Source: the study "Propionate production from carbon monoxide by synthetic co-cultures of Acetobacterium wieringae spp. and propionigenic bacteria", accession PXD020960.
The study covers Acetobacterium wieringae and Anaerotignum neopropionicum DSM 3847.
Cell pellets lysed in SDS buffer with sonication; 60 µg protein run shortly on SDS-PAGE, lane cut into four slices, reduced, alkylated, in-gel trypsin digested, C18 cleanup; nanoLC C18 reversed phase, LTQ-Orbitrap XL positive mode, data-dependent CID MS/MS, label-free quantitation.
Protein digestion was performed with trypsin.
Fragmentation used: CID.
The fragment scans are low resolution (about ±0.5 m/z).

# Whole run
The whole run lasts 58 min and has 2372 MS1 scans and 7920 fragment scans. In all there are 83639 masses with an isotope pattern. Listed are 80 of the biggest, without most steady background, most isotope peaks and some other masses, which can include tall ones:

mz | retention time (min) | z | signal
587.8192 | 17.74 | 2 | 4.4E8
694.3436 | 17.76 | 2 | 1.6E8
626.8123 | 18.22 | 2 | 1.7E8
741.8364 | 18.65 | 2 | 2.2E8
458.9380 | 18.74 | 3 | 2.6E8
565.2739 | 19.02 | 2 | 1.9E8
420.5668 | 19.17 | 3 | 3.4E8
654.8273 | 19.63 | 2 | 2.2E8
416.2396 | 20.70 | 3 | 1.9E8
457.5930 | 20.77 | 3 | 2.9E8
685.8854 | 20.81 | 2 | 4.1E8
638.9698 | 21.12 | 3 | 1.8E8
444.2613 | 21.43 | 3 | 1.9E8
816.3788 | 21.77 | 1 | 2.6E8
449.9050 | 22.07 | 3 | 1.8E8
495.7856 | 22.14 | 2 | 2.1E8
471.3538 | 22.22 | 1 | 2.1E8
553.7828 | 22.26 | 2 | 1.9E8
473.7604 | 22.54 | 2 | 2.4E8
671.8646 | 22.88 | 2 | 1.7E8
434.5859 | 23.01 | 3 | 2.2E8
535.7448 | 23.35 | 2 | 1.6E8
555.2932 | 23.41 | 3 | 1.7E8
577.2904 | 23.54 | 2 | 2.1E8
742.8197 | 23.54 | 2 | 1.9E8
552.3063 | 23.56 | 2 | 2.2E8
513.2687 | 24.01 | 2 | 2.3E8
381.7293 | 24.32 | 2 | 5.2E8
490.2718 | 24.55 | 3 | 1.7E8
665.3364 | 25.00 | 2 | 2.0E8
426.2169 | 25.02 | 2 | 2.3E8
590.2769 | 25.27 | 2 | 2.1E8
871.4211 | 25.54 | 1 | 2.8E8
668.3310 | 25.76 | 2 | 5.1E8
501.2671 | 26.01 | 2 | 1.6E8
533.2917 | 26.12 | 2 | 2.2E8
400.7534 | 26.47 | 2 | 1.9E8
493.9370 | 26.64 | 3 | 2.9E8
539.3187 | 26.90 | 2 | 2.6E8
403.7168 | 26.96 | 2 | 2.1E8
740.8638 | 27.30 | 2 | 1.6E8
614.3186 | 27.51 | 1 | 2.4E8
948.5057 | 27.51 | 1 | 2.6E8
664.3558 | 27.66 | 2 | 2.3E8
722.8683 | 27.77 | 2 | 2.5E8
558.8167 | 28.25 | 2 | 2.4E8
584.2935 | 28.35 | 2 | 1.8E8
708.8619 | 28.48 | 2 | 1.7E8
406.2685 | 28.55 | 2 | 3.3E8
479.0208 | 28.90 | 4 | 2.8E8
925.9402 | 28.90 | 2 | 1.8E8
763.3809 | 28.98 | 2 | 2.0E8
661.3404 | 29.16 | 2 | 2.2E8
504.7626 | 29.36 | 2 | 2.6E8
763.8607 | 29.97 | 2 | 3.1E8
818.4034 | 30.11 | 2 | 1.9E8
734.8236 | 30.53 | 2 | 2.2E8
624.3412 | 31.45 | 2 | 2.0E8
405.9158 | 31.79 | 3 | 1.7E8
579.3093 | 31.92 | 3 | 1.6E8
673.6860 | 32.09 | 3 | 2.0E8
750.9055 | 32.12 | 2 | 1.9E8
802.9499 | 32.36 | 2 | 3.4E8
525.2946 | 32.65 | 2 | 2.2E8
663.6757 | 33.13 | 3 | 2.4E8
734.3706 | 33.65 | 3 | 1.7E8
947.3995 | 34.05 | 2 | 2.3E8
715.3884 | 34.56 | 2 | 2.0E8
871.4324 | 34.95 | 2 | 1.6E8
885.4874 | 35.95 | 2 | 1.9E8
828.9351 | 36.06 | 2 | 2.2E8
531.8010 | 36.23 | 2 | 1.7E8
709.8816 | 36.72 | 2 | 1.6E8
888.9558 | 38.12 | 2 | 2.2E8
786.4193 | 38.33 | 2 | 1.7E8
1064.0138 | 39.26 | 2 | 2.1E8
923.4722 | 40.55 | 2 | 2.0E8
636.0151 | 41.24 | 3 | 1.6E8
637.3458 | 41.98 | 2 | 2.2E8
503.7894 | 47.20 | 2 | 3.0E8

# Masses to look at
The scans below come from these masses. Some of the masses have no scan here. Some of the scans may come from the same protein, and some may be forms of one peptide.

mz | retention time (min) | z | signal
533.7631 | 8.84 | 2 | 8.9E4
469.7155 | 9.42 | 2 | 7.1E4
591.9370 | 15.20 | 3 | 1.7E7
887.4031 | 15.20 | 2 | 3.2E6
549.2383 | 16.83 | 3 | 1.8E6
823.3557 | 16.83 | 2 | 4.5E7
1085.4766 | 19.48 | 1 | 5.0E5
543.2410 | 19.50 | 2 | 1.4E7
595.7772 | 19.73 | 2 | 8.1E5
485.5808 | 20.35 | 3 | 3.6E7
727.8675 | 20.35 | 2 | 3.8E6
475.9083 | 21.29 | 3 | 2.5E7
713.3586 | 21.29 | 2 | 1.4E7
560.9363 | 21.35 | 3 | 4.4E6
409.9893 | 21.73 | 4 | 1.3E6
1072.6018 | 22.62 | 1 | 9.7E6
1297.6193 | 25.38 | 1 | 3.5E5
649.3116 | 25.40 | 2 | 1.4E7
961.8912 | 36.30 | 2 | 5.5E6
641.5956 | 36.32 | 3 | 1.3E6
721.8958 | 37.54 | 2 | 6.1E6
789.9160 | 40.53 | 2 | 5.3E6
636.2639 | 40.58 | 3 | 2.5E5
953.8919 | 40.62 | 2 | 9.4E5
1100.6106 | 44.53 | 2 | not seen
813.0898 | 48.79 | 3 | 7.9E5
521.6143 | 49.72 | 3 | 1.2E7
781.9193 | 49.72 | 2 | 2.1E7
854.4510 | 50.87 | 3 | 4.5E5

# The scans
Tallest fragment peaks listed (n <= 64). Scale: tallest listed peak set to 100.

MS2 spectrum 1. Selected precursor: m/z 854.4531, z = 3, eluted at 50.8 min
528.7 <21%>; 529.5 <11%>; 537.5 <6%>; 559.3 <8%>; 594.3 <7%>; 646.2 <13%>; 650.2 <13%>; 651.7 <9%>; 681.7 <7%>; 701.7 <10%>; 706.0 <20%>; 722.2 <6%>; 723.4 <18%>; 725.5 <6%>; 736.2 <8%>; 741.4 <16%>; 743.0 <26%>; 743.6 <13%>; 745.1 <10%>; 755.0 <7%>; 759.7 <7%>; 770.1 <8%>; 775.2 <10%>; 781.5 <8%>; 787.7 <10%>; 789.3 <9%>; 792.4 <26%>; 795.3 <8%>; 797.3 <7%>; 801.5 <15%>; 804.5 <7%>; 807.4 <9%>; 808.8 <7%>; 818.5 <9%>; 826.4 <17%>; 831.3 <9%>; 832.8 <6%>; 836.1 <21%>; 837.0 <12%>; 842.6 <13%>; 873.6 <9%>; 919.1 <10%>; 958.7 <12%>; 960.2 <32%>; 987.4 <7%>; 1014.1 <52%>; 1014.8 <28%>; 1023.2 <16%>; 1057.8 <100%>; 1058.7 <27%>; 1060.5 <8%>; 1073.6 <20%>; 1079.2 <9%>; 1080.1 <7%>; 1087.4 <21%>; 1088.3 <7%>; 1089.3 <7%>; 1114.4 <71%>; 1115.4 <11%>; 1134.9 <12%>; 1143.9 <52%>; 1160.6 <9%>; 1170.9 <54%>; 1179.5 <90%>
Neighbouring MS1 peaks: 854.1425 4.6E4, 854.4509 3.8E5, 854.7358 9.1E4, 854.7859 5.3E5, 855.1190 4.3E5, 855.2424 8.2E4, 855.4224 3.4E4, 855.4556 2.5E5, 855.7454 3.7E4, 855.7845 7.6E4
Top hit: KLTEEM(ox)IAQIEVSLSNLEEIAGK [almost certain, 99%]
Protein: Pyruvate, phosphate dikinase (ppdK, A0A136WJ78, Anaerotignum neopropionicum)
Peak annotations:
646.2,y6
960.2,y9
1073.6,y10
1060.5,b9
651.7,b11++
701.7,b12++
745.1,b13++
801.5,b14++
958.7,b17++
1023.2,b18++
1087.4,b19++
1143.9,b20++
1179.5,b21++
741.4,y7-H2O
1014.1,b18-H2O++
1160.6,y11 or y21++

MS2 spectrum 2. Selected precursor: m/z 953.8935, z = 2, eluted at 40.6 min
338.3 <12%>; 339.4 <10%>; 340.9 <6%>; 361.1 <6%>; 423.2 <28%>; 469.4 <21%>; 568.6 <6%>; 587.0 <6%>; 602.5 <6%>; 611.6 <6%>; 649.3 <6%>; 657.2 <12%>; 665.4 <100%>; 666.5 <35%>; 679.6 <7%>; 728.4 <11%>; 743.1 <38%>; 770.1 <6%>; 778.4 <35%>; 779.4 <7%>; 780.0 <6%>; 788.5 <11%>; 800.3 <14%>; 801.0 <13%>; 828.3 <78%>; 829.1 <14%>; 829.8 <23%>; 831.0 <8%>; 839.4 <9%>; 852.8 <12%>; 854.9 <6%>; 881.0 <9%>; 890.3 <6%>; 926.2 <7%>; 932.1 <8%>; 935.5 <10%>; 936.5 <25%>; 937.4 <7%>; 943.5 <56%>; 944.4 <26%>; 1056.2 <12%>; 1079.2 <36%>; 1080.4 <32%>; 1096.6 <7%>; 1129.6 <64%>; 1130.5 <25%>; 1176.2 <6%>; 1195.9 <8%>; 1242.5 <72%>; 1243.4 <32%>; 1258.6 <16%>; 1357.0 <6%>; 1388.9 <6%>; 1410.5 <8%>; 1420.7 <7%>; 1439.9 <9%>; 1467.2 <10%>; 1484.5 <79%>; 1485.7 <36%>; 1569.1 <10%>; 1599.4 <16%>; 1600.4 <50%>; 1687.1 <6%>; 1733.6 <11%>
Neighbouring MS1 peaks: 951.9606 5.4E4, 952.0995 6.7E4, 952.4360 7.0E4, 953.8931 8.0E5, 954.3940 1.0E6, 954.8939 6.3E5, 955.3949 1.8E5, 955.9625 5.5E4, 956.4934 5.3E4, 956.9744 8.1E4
Top hit: FC(cam)DPEEWDYPVMYR [almost certain, 99%]
Protein: R-phenyllactate dehydratase beta subunit (fldC, A0A136WEH2, Anaerotignum neopropionicum)
Peak annotations:
338.3,y2
469.4,y3
568.6,y4
665.4,y5
828.3,y6
943.5,y7
1129.6,y8
1258.6,y9
1484.5,y11
743.1,y11++
800.3,y12++
423.2,b3
649.3,b5
778.4,b6
1242.5,b9
1420.7,b11-H2O
666.5,y5 M+1
779.4,b6 M+1
944.4,y7 M+1
1130.5,y8 M+1
1243.4,b9 M+1
1485.7,y11 M+1

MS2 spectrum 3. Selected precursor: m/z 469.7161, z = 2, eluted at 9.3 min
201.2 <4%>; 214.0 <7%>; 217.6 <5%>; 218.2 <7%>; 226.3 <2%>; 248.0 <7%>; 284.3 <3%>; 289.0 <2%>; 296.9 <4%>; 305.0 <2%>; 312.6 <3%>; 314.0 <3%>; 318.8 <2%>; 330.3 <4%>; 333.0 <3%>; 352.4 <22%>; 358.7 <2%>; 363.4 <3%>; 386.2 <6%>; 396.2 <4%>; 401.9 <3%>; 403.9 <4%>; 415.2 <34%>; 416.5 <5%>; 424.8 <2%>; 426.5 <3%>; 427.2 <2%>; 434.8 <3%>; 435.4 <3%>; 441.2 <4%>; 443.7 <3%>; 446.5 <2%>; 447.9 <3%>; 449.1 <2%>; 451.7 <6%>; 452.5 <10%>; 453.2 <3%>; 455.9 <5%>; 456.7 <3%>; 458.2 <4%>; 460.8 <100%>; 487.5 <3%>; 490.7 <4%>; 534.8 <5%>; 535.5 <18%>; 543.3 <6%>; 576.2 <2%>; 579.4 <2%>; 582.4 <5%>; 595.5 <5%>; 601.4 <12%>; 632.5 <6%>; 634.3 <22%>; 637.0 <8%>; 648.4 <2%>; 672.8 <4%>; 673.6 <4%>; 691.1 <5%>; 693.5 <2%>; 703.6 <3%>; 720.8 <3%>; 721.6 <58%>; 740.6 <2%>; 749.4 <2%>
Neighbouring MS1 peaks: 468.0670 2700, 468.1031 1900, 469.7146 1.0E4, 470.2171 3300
Top hit: GC(cam)SVATDTK [almost certain, 99%]
Protein: R-phenyllactate dehydratase beta subunit (fldC, A0A136WEH2, Anaerotignum neopropionicum)
Peak annotations:
535.5,y5
634.3,y6
721.6,y7
305.0,b3
576.2,b6
352.4,y7-H2O++
386.2,b4-H2O
460.8,prec-H2O++

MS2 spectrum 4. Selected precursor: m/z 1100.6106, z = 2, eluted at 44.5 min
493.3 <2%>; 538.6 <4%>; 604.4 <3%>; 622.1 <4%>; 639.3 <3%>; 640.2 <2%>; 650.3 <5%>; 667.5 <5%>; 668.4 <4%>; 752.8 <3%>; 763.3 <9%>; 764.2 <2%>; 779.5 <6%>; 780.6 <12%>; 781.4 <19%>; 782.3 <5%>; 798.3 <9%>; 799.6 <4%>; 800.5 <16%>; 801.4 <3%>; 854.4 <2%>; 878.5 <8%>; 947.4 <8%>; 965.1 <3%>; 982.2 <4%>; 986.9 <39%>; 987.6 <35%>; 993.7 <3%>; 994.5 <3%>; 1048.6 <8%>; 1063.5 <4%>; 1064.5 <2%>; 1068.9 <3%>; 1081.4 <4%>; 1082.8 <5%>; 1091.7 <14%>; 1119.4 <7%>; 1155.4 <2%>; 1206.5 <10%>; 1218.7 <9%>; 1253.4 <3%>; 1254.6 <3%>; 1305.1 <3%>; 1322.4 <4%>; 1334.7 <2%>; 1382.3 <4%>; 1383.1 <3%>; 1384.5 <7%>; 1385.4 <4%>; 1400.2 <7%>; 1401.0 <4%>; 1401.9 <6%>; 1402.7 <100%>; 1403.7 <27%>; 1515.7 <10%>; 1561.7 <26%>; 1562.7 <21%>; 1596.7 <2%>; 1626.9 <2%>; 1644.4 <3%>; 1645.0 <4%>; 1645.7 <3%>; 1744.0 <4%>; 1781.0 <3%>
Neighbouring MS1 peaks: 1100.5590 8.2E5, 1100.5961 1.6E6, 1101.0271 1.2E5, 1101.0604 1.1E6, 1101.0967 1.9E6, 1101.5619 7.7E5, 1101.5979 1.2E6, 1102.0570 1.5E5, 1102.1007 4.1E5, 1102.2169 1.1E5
Top hit: TLGNAVEIPVSATFPVALGDTK [highly likely, 90%]
Protein: Rubrerythrin family protein (rbr1, A0A1F2PEE8, Acetobacterium wieringae)
Peak annotations:
800.5,y8
947.4,y9
1119.4,y11
1206.5,y12
1402.7,y14
1515.7,y15
965.1,y19++
798.3,b8
1081.4,b11
1253.4,b13
1596.7,b16
1781.0,b18
1626.9,y16-H2O
781.4,b8-NH3
878.5,b9-NH3
1063.5,b11-H2O
1091.7,prec-H2O++
801.4,y8 M+1
1403.7,y14 M+1

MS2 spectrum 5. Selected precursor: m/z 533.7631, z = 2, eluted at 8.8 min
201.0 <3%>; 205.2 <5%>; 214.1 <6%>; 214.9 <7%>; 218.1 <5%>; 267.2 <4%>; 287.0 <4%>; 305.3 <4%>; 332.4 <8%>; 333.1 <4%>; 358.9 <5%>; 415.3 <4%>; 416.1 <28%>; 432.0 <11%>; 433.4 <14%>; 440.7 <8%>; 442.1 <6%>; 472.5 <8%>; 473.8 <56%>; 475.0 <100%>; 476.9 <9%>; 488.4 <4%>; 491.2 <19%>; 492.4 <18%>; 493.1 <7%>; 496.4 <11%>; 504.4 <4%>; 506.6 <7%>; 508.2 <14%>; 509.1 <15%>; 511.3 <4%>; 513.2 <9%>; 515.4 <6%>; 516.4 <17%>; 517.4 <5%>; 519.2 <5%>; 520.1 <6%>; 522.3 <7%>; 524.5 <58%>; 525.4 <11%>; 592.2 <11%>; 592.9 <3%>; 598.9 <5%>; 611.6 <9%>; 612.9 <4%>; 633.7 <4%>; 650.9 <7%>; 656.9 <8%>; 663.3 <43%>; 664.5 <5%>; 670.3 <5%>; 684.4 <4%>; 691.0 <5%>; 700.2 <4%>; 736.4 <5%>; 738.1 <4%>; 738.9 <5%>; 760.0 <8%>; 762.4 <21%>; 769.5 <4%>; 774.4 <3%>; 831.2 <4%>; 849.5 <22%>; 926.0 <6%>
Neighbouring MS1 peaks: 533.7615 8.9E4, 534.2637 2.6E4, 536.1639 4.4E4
Against scan 3, this peptide measures about 128.09 Da heavier. Moved by the same mass: scan 3's y5 to 663.3 (y6 here), y6 to 762.4 (y7 here), y7 to 849.5 (y8 here).
Top hit: GC(cam)SVATDTKK [almost certain, 99%]
Protein: R-phenyllactate dehydratase beta subunit (fldC, A0A136WEH2, Anaerotignum neopropionicum)
Peak annotations:
491.2,y4
592.2,y5
663.3,y6
762.4,y7
849.5,y8
218.1,b2
475.0,b5
496.4,y9-H2O++
287.0,b3-H2O
524.5,prec-H2O++

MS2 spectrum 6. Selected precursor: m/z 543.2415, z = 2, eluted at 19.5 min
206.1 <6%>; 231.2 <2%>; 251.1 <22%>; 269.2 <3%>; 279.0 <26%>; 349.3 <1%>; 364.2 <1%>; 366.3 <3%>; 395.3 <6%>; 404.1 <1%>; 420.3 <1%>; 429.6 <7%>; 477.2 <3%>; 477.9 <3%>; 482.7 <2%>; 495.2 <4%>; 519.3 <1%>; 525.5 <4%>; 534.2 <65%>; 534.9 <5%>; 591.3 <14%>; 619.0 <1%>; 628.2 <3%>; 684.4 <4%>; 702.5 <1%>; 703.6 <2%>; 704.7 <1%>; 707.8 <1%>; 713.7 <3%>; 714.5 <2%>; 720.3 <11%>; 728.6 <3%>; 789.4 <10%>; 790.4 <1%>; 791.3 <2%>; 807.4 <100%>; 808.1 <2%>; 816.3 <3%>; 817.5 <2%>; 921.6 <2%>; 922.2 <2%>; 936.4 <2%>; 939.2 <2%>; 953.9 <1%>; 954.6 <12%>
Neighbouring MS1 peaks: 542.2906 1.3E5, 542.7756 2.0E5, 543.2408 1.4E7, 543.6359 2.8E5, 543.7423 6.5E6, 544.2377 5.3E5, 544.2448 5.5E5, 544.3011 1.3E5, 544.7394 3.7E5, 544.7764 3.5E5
Top hit: MFSEGNAAMK [almost certain, 99%]
Protein: Pyruvate, phosphate dikinase (ppdK, A0A136WJ78, Anaerotignum neopropionicum)
Peak annotations:
591.3,y6
720.3,y7
807.4,y8
954.6,y9
477.9,y9++
279.0,b2
366.3,b3
495.2,b4
789.4,y8-H2O
395.3,y8-H2O++
477.2,b4-H2O
791.3,b8-NH3
251.1,a2

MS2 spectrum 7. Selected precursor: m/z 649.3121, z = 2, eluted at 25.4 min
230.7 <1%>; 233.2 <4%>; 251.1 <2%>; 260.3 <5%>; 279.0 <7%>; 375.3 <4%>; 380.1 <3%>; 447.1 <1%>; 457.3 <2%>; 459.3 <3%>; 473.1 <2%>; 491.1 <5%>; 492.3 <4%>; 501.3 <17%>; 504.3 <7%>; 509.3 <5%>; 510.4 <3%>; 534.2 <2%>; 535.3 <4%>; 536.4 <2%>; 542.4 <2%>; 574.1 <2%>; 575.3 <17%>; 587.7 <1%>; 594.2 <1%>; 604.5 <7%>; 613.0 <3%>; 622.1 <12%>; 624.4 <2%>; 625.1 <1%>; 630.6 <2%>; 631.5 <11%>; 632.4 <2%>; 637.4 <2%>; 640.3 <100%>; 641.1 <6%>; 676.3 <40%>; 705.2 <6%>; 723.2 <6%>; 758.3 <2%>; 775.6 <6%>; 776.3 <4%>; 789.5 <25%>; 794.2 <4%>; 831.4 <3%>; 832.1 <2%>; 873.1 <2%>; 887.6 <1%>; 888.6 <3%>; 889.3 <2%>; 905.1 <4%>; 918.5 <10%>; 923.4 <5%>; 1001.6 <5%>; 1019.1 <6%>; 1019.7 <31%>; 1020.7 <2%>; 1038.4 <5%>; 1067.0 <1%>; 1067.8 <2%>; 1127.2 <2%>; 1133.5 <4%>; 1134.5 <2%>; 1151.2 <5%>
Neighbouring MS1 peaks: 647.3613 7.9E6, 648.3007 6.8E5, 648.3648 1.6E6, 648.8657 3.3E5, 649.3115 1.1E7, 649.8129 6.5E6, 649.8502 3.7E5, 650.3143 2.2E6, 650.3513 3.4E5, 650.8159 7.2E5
Top hit: YDTELTAEDLK [almost certain, 99%]
Protein: Pyruvate, phosphate dikinase (ppdK, A0A136WJ78, Anaerotignum neopropionicum)
Peak annotations:
260.3,y2
375.3,y3
504.3,y4
575.3,y5
676.3,y6
789.5,y7
918.5,y8
1019.7,y9
279.0,b2
380.1,b3
509.3,b4
622.1,b5
723.2,b6
794.2,b7
923.4,b8
1038.4,b9
1001.6,y9-H2O
501.3,y9-H2O++
491.1,b4-H2O
705.2,b6-H2O
776.3,b7-H2O
1133.5,b10-H2O
251.1,a2
640.3,prec-H2O++
1020.7,y9 M+1

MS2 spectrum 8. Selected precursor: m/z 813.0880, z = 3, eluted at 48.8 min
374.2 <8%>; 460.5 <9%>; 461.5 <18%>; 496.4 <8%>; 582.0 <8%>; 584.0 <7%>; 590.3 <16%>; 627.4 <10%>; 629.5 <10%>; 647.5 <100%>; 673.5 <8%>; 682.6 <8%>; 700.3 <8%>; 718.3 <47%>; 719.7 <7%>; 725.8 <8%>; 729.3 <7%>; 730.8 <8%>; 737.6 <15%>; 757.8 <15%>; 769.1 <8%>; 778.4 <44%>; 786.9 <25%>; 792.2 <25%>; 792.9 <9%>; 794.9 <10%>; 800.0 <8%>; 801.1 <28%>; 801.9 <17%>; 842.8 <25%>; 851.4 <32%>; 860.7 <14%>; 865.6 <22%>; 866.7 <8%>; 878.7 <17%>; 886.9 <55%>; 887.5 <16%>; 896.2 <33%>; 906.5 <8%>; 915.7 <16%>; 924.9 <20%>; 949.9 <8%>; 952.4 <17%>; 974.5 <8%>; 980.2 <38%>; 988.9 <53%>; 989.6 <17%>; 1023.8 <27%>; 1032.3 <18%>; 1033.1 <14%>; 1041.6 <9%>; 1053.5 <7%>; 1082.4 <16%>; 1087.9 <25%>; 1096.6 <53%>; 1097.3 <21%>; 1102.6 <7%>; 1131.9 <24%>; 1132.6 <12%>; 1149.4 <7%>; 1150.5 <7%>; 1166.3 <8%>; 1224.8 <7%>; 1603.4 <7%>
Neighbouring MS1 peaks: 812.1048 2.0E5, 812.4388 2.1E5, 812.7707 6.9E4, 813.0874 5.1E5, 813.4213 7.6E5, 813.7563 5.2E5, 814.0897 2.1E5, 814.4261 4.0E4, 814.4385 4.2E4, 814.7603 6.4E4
Top hit: GKLQGTQTLVNLMTSFAGESQAR [almost certain, 99%]
Protein: Rubrerythrin family protein (rbr1, A0A1F2PEE8, Acetobacterium wieringae)
Peak annotations:
374.2,y3
461.5,y4
590.3,y5
647.5,y6
718.3,y7
865.6,y8
952.4,y9
1053.5,y10
627.4,b12++
786.9,b15++
860.7,b16++
896.2,b17++
924.9,b18++
988.9,b19++
1096.6,b21++
629.5,y6-H2O
584.0,y11-H2O++
778.4,b15-H2O++
915.7,b18-H2O++
980.2,b19-H2O++
1023.8,b20-H2O++
1087.9,b21-H2O++
866.7,y8 M+1

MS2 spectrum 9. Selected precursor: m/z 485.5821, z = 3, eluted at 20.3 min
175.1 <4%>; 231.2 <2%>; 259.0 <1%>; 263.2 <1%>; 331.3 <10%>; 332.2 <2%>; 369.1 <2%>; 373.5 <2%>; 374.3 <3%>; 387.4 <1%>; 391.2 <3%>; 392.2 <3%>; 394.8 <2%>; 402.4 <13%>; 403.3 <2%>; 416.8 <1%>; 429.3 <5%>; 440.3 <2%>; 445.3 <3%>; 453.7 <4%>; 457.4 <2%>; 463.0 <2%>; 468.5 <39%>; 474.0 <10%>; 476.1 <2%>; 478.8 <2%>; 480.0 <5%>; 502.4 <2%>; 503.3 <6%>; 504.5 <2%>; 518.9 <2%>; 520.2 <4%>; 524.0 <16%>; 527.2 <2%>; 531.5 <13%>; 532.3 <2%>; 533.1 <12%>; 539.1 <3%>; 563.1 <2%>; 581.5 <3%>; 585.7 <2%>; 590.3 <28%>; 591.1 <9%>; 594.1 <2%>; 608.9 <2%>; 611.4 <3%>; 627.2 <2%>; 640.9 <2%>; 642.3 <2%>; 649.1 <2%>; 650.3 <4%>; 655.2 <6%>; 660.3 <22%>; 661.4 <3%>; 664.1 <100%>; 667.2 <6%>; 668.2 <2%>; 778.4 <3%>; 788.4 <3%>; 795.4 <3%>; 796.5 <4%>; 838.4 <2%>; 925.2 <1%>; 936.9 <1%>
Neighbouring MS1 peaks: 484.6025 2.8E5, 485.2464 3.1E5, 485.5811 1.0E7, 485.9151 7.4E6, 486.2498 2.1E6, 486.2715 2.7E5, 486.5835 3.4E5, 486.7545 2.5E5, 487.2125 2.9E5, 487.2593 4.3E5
Top hit: KFDEFKEEAGVR [almost certain, 99%]
Protein: Pyruvate, phosphate dikinase (ppdK, A0A136WJ78, Anaerotignum neopropionicum)
Peak annotations:
175.1,y1
331.3,y3
402.4,y4
531.5,y5
660.3,y6
788.4,y7
468.5,y8++
533.1,y9++
590.3,y10++
664.1,y11++
391.2,b3
520.2,b4
667.2,b5
795.4,b6
640.9,b11++
642.3,y6-H2O
524.0,y9-H2O++
503.3,b4-NH3
650.3,b5-NH3
778.4,b6-NH3
453.7,b7-H2O++
403.3,y4 M+1
504.5,b4-NH3 M+1
532.3,y5 M+1
661.4,y6 M+1
668.2,b5 M+1

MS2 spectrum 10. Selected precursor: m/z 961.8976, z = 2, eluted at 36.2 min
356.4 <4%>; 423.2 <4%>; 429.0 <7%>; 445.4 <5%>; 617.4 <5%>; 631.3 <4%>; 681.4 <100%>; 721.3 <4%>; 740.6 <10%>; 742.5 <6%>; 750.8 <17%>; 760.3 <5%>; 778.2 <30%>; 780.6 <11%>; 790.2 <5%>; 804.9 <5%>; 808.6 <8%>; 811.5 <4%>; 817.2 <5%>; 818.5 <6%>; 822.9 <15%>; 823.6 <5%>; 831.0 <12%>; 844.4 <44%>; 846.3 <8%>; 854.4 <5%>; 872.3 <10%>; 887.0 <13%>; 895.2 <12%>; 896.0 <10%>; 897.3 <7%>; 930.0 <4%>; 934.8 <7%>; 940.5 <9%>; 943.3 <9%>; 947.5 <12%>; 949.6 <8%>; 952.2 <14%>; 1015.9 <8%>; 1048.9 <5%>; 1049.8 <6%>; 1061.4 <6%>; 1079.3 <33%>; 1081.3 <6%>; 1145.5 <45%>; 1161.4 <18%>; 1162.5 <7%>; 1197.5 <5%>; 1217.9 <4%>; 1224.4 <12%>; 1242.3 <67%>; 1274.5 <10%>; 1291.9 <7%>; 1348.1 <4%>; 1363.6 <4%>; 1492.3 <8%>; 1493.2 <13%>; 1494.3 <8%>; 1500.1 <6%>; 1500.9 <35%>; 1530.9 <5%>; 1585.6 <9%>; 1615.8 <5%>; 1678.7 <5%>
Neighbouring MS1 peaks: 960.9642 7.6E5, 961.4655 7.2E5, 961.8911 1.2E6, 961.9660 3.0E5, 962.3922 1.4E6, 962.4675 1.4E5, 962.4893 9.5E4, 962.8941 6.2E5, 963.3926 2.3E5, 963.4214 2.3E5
Relative to scan 2, the neutral mass is about 16.01 Da heavier. The peaks in common include that scan's b3, b6 and b9. Moved by the same mass, divided by the ion's charge: scan 2's y5 to 681.4, y6 to 844.4, y8 to 1145.5, y9 to 1274.5, y11++ to 750.8.
Top hit: FC(cam)DPEEWDYPVM(ox)YR [highly likely, 90%]
Protein: R-phenyllactate dehydratase beta subunit (fldC, A0A136WEH2, Anaerotignum neopropionicum)
Peak annotations:
681.4,y5
844.4,y6
1145.5,y8
1274.5,y9
750.8,y11++
1615.8,y12
423.2,b3
778.2,b6
1079.3,b8
1242.3,b9
1585.6,b12
631.3,b5-H2O
760.3,b6-H2O
1061.4,b8-H2O
1224.4,b9-H2O

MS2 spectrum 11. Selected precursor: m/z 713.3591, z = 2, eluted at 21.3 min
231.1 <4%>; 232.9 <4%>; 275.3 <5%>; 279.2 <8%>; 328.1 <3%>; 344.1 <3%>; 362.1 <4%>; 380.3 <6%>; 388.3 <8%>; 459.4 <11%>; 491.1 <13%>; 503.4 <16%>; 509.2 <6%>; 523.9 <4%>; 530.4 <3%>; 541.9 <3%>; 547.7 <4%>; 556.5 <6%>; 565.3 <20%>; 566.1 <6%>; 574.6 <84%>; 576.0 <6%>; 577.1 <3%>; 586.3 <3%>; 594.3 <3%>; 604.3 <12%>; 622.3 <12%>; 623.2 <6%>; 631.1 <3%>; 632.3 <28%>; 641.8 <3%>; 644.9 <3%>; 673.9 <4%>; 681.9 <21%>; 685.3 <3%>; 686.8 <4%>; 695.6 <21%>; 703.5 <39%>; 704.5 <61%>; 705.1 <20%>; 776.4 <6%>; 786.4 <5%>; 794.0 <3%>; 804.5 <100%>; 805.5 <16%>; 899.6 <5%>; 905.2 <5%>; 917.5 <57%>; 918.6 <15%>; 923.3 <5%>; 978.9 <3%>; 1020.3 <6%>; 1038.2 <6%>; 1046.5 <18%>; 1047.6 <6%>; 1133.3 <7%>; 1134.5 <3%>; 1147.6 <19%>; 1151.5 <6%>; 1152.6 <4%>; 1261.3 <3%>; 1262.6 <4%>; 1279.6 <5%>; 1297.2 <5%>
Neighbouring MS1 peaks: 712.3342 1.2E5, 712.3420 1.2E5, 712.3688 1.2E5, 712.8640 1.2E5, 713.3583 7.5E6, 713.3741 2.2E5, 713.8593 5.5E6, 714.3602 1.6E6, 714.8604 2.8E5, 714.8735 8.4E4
Compared with scan 7, the neutral mass is about 128.09 Da heavier. Recurring here: scan 7's b2, b3, b4, b5 and b8. Moved by the same mass: that scan's y2 to 388.3 (y3 here), y3 to 503.4 (y4 here), y4 to 632.3 (y5 here), y5 to 703.5 (y6 here), y6 to 804.5 (y7 here).
Top hit: YDTELTAEDLKK [almost certain, 99%]
Protein: Pyruvate, phosphate dikinase (ppdK, A0A136WJ78, Anaerotignum neopropionicum)
Peak annotations:
275.3,y2
388.3,y3
503.4,y4
632.3,y5
703.5,y6
804.5,y7
917.5,y8
459.4,y8++
1046.5,y9
523.9,y9++
1147.6,y10
574.6,y10++
279.2,b2
380.3,b3
509.2,b4
622.3,b5
923.3,b8
1151.5,b10
1279.6,b11
685.3,y6-H2O
786.4,y7-H2O
899.6,y8-H2O
565.3,y10-H2O++
362.1,b3-H2O
491.1,b4-H2O
604.3,b5-H2O
776.4,b7-H2O
594.3,a5
704.5,prec-H2O++
623.2,b5 M+1
805.5,y7 M+1
918.6,y8 M+1
1047.6,y9 M+1
1152.6,b10 M+1

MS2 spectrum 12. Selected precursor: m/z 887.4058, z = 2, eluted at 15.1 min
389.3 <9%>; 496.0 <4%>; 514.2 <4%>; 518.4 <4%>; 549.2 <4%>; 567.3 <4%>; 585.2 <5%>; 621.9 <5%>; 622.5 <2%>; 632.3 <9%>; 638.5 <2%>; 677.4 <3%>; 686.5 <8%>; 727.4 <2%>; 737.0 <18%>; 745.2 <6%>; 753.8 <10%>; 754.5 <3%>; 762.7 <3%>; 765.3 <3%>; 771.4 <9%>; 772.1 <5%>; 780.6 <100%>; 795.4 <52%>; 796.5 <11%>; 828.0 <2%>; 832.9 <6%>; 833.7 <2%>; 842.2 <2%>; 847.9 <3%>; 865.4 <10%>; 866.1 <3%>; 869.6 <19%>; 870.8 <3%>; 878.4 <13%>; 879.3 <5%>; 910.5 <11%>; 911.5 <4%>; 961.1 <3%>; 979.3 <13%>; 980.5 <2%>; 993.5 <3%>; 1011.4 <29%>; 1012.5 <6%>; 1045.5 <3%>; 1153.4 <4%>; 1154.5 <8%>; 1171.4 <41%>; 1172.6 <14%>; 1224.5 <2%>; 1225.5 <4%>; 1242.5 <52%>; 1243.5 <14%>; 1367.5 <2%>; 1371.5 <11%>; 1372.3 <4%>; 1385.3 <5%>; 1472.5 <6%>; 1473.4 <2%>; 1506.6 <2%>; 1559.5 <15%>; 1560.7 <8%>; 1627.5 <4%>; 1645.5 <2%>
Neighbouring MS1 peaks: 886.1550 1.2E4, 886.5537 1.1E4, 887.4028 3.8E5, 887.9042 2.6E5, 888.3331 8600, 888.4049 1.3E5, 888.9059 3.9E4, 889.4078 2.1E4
Top hit: TISTEAC(cam)TDYNEGGKK [almost certain, 99%]
Protein: Pyruvate, phosphate dikinase (ppdK, A0A136WJ78, Anaerotignum neopropionicum)
Peak annotations:
389.3,y4
632.3,y6
795.4,y7
910.5,y8
1011.4,y9
1171.4,y10
1242.5,y11
621.9,y11++
1371.5,y12
686.5,y12++
737.0,y13++
1559.5,y14
780.6,y14++
979.3,b9
1627.5,b15
993.5,y9-H2O
1153.4,y10-H2O
1154.5,y10-NH3
1224.5,y11-H2O
1225.5,y11-NH3
771.4,y14-H2O++
514.2,b5-H2O
585.2,b6-H2O
745.2,b7-H2O
1367.5,b12-H2O
878.4,prec-H2O++
796.5,y7 M+1
911.5,y8 M+1
980.5,b9 M+1
1012.5,y9 M+1
1172.6,y10 M+1
1243.5,y11 M+1
1372.3,y12 M+1
1560.7,y14 M+1

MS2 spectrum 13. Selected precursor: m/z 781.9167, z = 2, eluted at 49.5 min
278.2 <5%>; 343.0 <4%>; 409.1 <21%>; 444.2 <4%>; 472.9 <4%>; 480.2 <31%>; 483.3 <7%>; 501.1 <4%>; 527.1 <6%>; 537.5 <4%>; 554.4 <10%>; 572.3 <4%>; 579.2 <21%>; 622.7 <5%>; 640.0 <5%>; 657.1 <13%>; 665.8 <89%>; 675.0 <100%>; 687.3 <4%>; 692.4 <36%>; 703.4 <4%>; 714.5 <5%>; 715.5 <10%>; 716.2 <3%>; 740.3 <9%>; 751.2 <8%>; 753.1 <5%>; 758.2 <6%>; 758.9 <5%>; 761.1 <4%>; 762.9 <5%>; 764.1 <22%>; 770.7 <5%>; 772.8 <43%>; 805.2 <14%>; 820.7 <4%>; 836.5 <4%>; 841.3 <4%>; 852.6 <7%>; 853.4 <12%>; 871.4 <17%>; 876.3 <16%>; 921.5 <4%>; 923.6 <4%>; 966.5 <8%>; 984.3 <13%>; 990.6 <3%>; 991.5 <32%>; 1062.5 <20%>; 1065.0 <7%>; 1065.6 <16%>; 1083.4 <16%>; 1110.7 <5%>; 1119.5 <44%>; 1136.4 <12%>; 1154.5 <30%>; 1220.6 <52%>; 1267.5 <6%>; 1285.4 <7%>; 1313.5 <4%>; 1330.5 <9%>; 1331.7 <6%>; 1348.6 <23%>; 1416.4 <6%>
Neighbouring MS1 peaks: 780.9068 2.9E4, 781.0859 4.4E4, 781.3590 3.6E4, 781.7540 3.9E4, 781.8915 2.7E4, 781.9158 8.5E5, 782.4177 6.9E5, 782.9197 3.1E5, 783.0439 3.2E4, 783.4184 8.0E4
Top hit: TIQTGADAIIVAMMK [almost certain, 99%]
Protein: R-phenyllactate dehydratase beta subunit (fldC, A0A136WEH2, Anaerotignum neopropionicum)
Peak annotations:
278.2,y2
409.1,y3
480.2,y4
579.2,y5
692.4,y6
805.2,y7
876.3,y8
991.5,y9
1062.5,y10
1119.5,y11
1220.6,y12
1348.6,y13
675.0,y13++
343.0,b3
444.2,b4
501.1,b5
572.3,b6
687.3,b7
758.2,b8
871.4,b9
984.3,b10
1083.4,b11
1154.5,b12
1285.4,b13
1330.5,y13-H2O
665.8,y13-H2O++
483.3,b5-H2O
554.4,b6-H2O
740.3,b8-H2O
853.4,b9-H2O
966.5,b10-H2O
1065.6,b11-H2O
1136.4,b12-H2O
1267.5,b13-H2O
772.8,prec-H2O++

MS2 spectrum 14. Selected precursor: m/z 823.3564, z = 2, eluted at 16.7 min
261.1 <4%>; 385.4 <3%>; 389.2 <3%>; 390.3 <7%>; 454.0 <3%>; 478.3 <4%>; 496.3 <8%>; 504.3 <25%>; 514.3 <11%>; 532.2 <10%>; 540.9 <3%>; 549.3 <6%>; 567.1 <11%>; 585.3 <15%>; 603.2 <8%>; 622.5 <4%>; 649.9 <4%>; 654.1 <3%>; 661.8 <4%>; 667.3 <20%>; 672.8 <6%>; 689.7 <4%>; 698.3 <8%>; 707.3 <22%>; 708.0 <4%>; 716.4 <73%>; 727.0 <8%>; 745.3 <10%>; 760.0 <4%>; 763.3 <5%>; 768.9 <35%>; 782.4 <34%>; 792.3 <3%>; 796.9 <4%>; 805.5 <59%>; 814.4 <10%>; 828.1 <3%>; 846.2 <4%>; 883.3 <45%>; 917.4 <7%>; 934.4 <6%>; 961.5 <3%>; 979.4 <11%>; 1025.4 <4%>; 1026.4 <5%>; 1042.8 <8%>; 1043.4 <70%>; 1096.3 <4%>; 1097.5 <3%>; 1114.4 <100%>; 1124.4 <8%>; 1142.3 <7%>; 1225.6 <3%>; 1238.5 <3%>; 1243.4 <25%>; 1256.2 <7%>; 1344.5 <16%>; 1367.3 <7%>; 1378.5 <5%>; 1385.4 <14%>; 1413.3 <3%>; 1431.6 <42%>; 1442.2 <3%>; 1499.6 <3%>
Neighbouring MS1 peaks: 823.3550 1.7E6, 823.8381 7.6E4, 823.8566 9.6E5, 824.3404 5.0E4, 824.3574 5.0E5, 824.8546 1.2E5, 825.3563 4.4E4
Against scan 12, the neutral mass is about 128.10 Da lighter. Shared peaks include that scan's b9. Moved by the same mass: scan 12's b15 to 1499.6 (b14 here), y4 to 261.1 (y3 here), y6 to 504.3 (y5 here), y7 to 667.3 (y6 here), y8 to 782.4 (y7 here).
Top hit: TISTEAC(cam)TDYNEGGK [almost certain, 99%]
Protein: Pyruvate, phosphate dikinase (ppdK, A0A136WJ78, Anaerotignum neopropionicum)
Peak annotations:
261.1,y3
390.3,y4
504.3,y5
667.3,y6
782.4,y7
883.3,y8
1043.4,y9
1114.4,y10
1243.4,y11
1344.5,y12
672.8,y12++
1431.6,y13
716.4,y13++
532.2,b5
603.2,b6
763.3,b7
979.4,b9
1385.4,b12
1499.6,b14
1025.4,y9-H2O
1026.4,y9-NH3
1096.3,y10-H2O
707.3,y13-H2O++
514.3,b5-H2O
585.3,b6-H2O
745.3,b7-H2O
1124.4,b10-H2O
1238.5,b11-H2O
814.4,prec-H2O++

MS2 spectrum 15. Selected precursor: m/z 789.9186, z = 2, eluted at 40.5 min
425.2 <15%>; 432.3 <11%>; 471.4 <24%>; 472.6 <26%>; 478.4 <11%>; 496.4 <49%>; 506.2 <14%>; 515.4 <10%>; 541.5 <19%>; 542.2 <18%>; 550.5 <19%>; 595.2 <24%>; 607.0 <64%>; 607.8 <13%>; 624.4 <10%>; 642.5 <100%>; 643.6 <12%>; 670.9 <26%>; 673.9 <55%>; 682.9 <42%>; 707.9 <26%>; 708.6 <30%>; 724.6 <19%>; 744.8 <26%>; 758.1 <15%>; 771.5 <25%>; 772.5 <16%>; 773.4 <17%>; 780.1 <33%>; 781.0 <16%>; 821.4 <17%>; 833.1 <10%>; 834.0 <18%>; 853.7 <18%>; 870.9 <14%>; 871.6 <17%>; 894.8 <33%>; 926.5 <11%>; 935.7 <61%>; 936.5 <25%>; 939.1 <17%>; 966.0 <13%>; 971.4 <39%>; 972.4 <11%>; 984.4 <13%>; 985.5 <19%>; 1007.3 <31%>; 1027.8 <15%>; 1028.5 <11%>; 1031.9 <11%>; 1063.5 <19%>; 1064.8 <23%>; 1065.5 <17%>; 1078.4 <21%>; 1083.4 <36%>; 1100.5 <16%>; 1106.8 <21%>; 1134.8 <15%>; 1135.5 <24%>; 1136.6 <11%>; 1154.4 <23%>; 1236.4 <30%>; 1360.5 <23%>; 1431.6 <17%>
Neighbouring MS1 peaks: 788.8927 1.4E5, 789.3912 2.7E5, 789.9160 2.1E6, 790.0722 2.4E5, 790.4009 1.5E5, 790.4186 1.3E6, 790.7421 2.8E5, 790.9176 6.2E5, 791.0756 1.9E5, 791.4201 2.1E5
Against scan 13, this peptide measures about 16.00 Da heavier. Shared peaks include that scan's b8, b10, b11 and b12. Moved by the same mass: scan 13's y3 to 425.2, y4 to 496.4, y5 to 595.2, y7 to 821.4, y9 to 1007.3.
Top hit: TIQTGADAIIVAMM(ox)K [about even, 55%]; alternatively TIQTGADAIIVAM(ox)MK [about even, 40%]
Same sequence; the site is what is uncertain.
Protein: R-phenyllactate dehydratase beta subunit (fldC, A0A136WEH2, Anaerotignum neopropionicum)
Peak annotations for the leading candidate:
425.2,y3
496.4,y4
595.2,y5
821.4,y7
1007.3,y9
1078.4,y10
1135.5,y11
1236.4,y12
682.9,y13++
758.1,b8
984.4,b10
1083.4,b11
1154.4,b12
1065.5,b11-H2O

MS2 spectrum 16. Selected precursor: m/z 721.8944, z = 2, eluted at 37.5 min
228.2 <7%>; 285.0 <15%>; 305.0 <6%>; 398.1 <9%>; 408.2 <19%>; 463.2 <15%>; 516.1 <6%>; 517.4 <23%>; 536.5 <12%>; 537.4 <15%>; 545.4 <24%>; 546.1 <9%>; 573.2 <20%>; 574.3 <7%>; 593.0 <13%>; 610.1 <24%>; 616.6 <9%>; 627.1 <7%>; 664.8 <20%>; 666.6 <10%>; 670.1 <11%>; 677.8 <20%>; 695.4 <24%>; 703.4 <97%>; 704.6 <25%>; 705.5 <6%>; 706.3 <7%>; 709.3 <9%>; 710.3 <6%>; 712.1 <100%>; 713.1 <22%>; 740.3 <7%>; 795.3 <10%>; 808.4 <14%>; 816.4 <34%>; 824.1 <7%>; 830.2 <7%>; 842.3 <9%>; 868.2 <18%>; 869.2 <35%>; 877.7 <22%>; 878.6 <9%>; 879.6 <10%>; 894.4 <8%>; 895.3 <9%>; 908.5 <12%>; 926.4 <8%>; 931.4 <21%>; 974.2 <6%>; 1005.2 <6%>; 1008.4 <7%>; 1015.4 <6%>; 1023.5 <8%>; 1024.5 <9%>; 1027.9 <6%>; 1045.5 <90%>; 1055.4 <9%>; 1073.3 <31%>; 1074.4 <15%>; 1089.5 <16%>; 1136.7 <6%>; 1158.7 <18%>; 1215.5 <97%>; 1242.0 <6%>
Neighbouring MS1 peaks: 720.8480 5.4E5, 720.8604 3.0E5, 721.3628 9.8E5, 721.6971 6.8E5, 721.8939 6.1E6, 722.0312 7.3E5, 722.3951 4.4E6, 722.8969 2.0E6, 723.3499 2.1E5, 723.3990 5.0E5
Top hit: NLGLNDISVEGLAK [almost certain, 99%]
Protein: Pyruvate, phosphate dikinase (ppdK, A0A136WJ78, Anaerotignum neopropionicum)
Peak annotations:
517.4,y5
703.4,y7
816.4,y8
931.4,y9
1045.5,y10
1158.7,y11
1215.5,y12
664.8,y13++
228.2,b2
285.0,b3
398.1,b4
627.1,b6
740.3,b7
926.4,b9
1055.4,b10
610.1,b6-NH3
908.5,b9-H2O
704.6,y7 M+1

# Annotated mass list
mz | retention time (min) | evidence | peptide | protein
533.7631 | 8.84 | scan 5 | GC(cam)SVATDTKK | fldC
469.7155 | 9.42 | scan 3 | GC(cam)SVATDTK | fldC
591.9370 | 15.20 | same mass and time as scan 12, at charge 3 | TISTEAC(cam)TDYNEGGKK | ppdK
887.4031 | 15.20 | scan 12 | TISTEAC(cam)TDYNEGGKK | ppdK
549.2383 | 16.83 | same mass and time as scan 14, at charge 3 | TISTEAC(cam)TDYNEGGK | ppdK
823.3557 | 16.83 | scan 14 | TISTEAC(cam)TDYNEGGK | ppdK
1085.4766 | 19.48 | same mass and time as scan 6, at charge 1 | MFSEGNAAMK | ppdK
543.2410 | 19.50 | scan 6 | MFSEGNAAMK | ppdK
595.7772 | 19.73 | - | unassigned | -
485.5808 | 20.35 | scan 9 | KFDEFKEEAGVR | ppdK
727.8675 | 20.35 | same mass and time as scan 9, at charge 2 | KFDEFKEEAGVR | ppdK
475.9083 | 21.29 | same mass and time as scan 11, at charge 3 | YDTELTAEDLKK | ppdK
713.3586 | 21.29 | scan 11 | YDTELTAEDLKK | ppdK
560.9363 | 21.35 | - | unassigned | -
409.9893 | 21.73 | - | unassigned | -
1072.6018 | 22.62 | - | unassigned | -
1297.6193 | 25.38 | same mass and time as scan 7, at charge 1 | YDTELTAEDLK | ppdK
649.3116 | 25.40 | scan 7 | YDTELTAEDLK | ppdK
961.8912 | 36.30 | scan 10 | FC(cam)DPEEWDYPVM(ox)YR | fldC
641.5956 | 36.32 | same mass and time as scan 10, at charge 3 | FC(cam)DPEEWDYPVM(ox)YR | fldC
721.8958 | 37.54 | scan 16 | NLGLNDISVEGLAK | ppdK
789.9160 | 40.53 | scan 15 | TIQTGADAIIVAMM(ox)K (site uncertain) | fldC
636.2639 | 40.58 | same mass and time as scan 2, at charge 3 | FC(cam)DPEEWDYPVMYR | fldC
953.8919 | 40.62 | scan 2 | FC(cam)DPEEWDYPVMYR | fldC
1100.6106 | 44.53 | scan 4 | TLGNAVEIPVSATFPVALGDTK | rbr1
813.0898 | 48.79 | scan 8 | GKLQGTQTLVNLMTSFAGESQAR | rbr1
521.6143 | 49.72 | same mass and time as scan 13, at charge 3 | TIQTGADAIIVAMMK | fldC
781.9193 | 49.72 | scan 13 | TIQTGADAIIVAMMK | fldC
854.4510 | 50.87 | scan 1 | KLTEEM(ox)IAQIEVSLSNLEEIAGK | ppdK

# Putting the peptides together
- Scans 1, 6, 7, 9, 11, 12, 14 and 16: 8 peptides of Pyruvate, phosphate dikinase (ppdK, A0A136WJ78, Anaerotignum neopropionicum). These scans cover residues 8-17, 42-79, 109-122 and 156-179 of its 881 residues.
- Scans 2, 3, 5, 10, 13 and 15: 4 peptides of R-phenyllactate dehydratase beta subunit (fldC, A0A136WEH2, Anaerotignum neopropionicum). These scans cover residues 292-301 and 311-339 of its 374 residues.
- Scans 4 and 8: 2 peptides of Rubrerythrin family protein (rbr1, A0A1F2PEE8, Acetobacterium wieringae). These scans cover residues 2-24 and 70-91 of its 198 residues.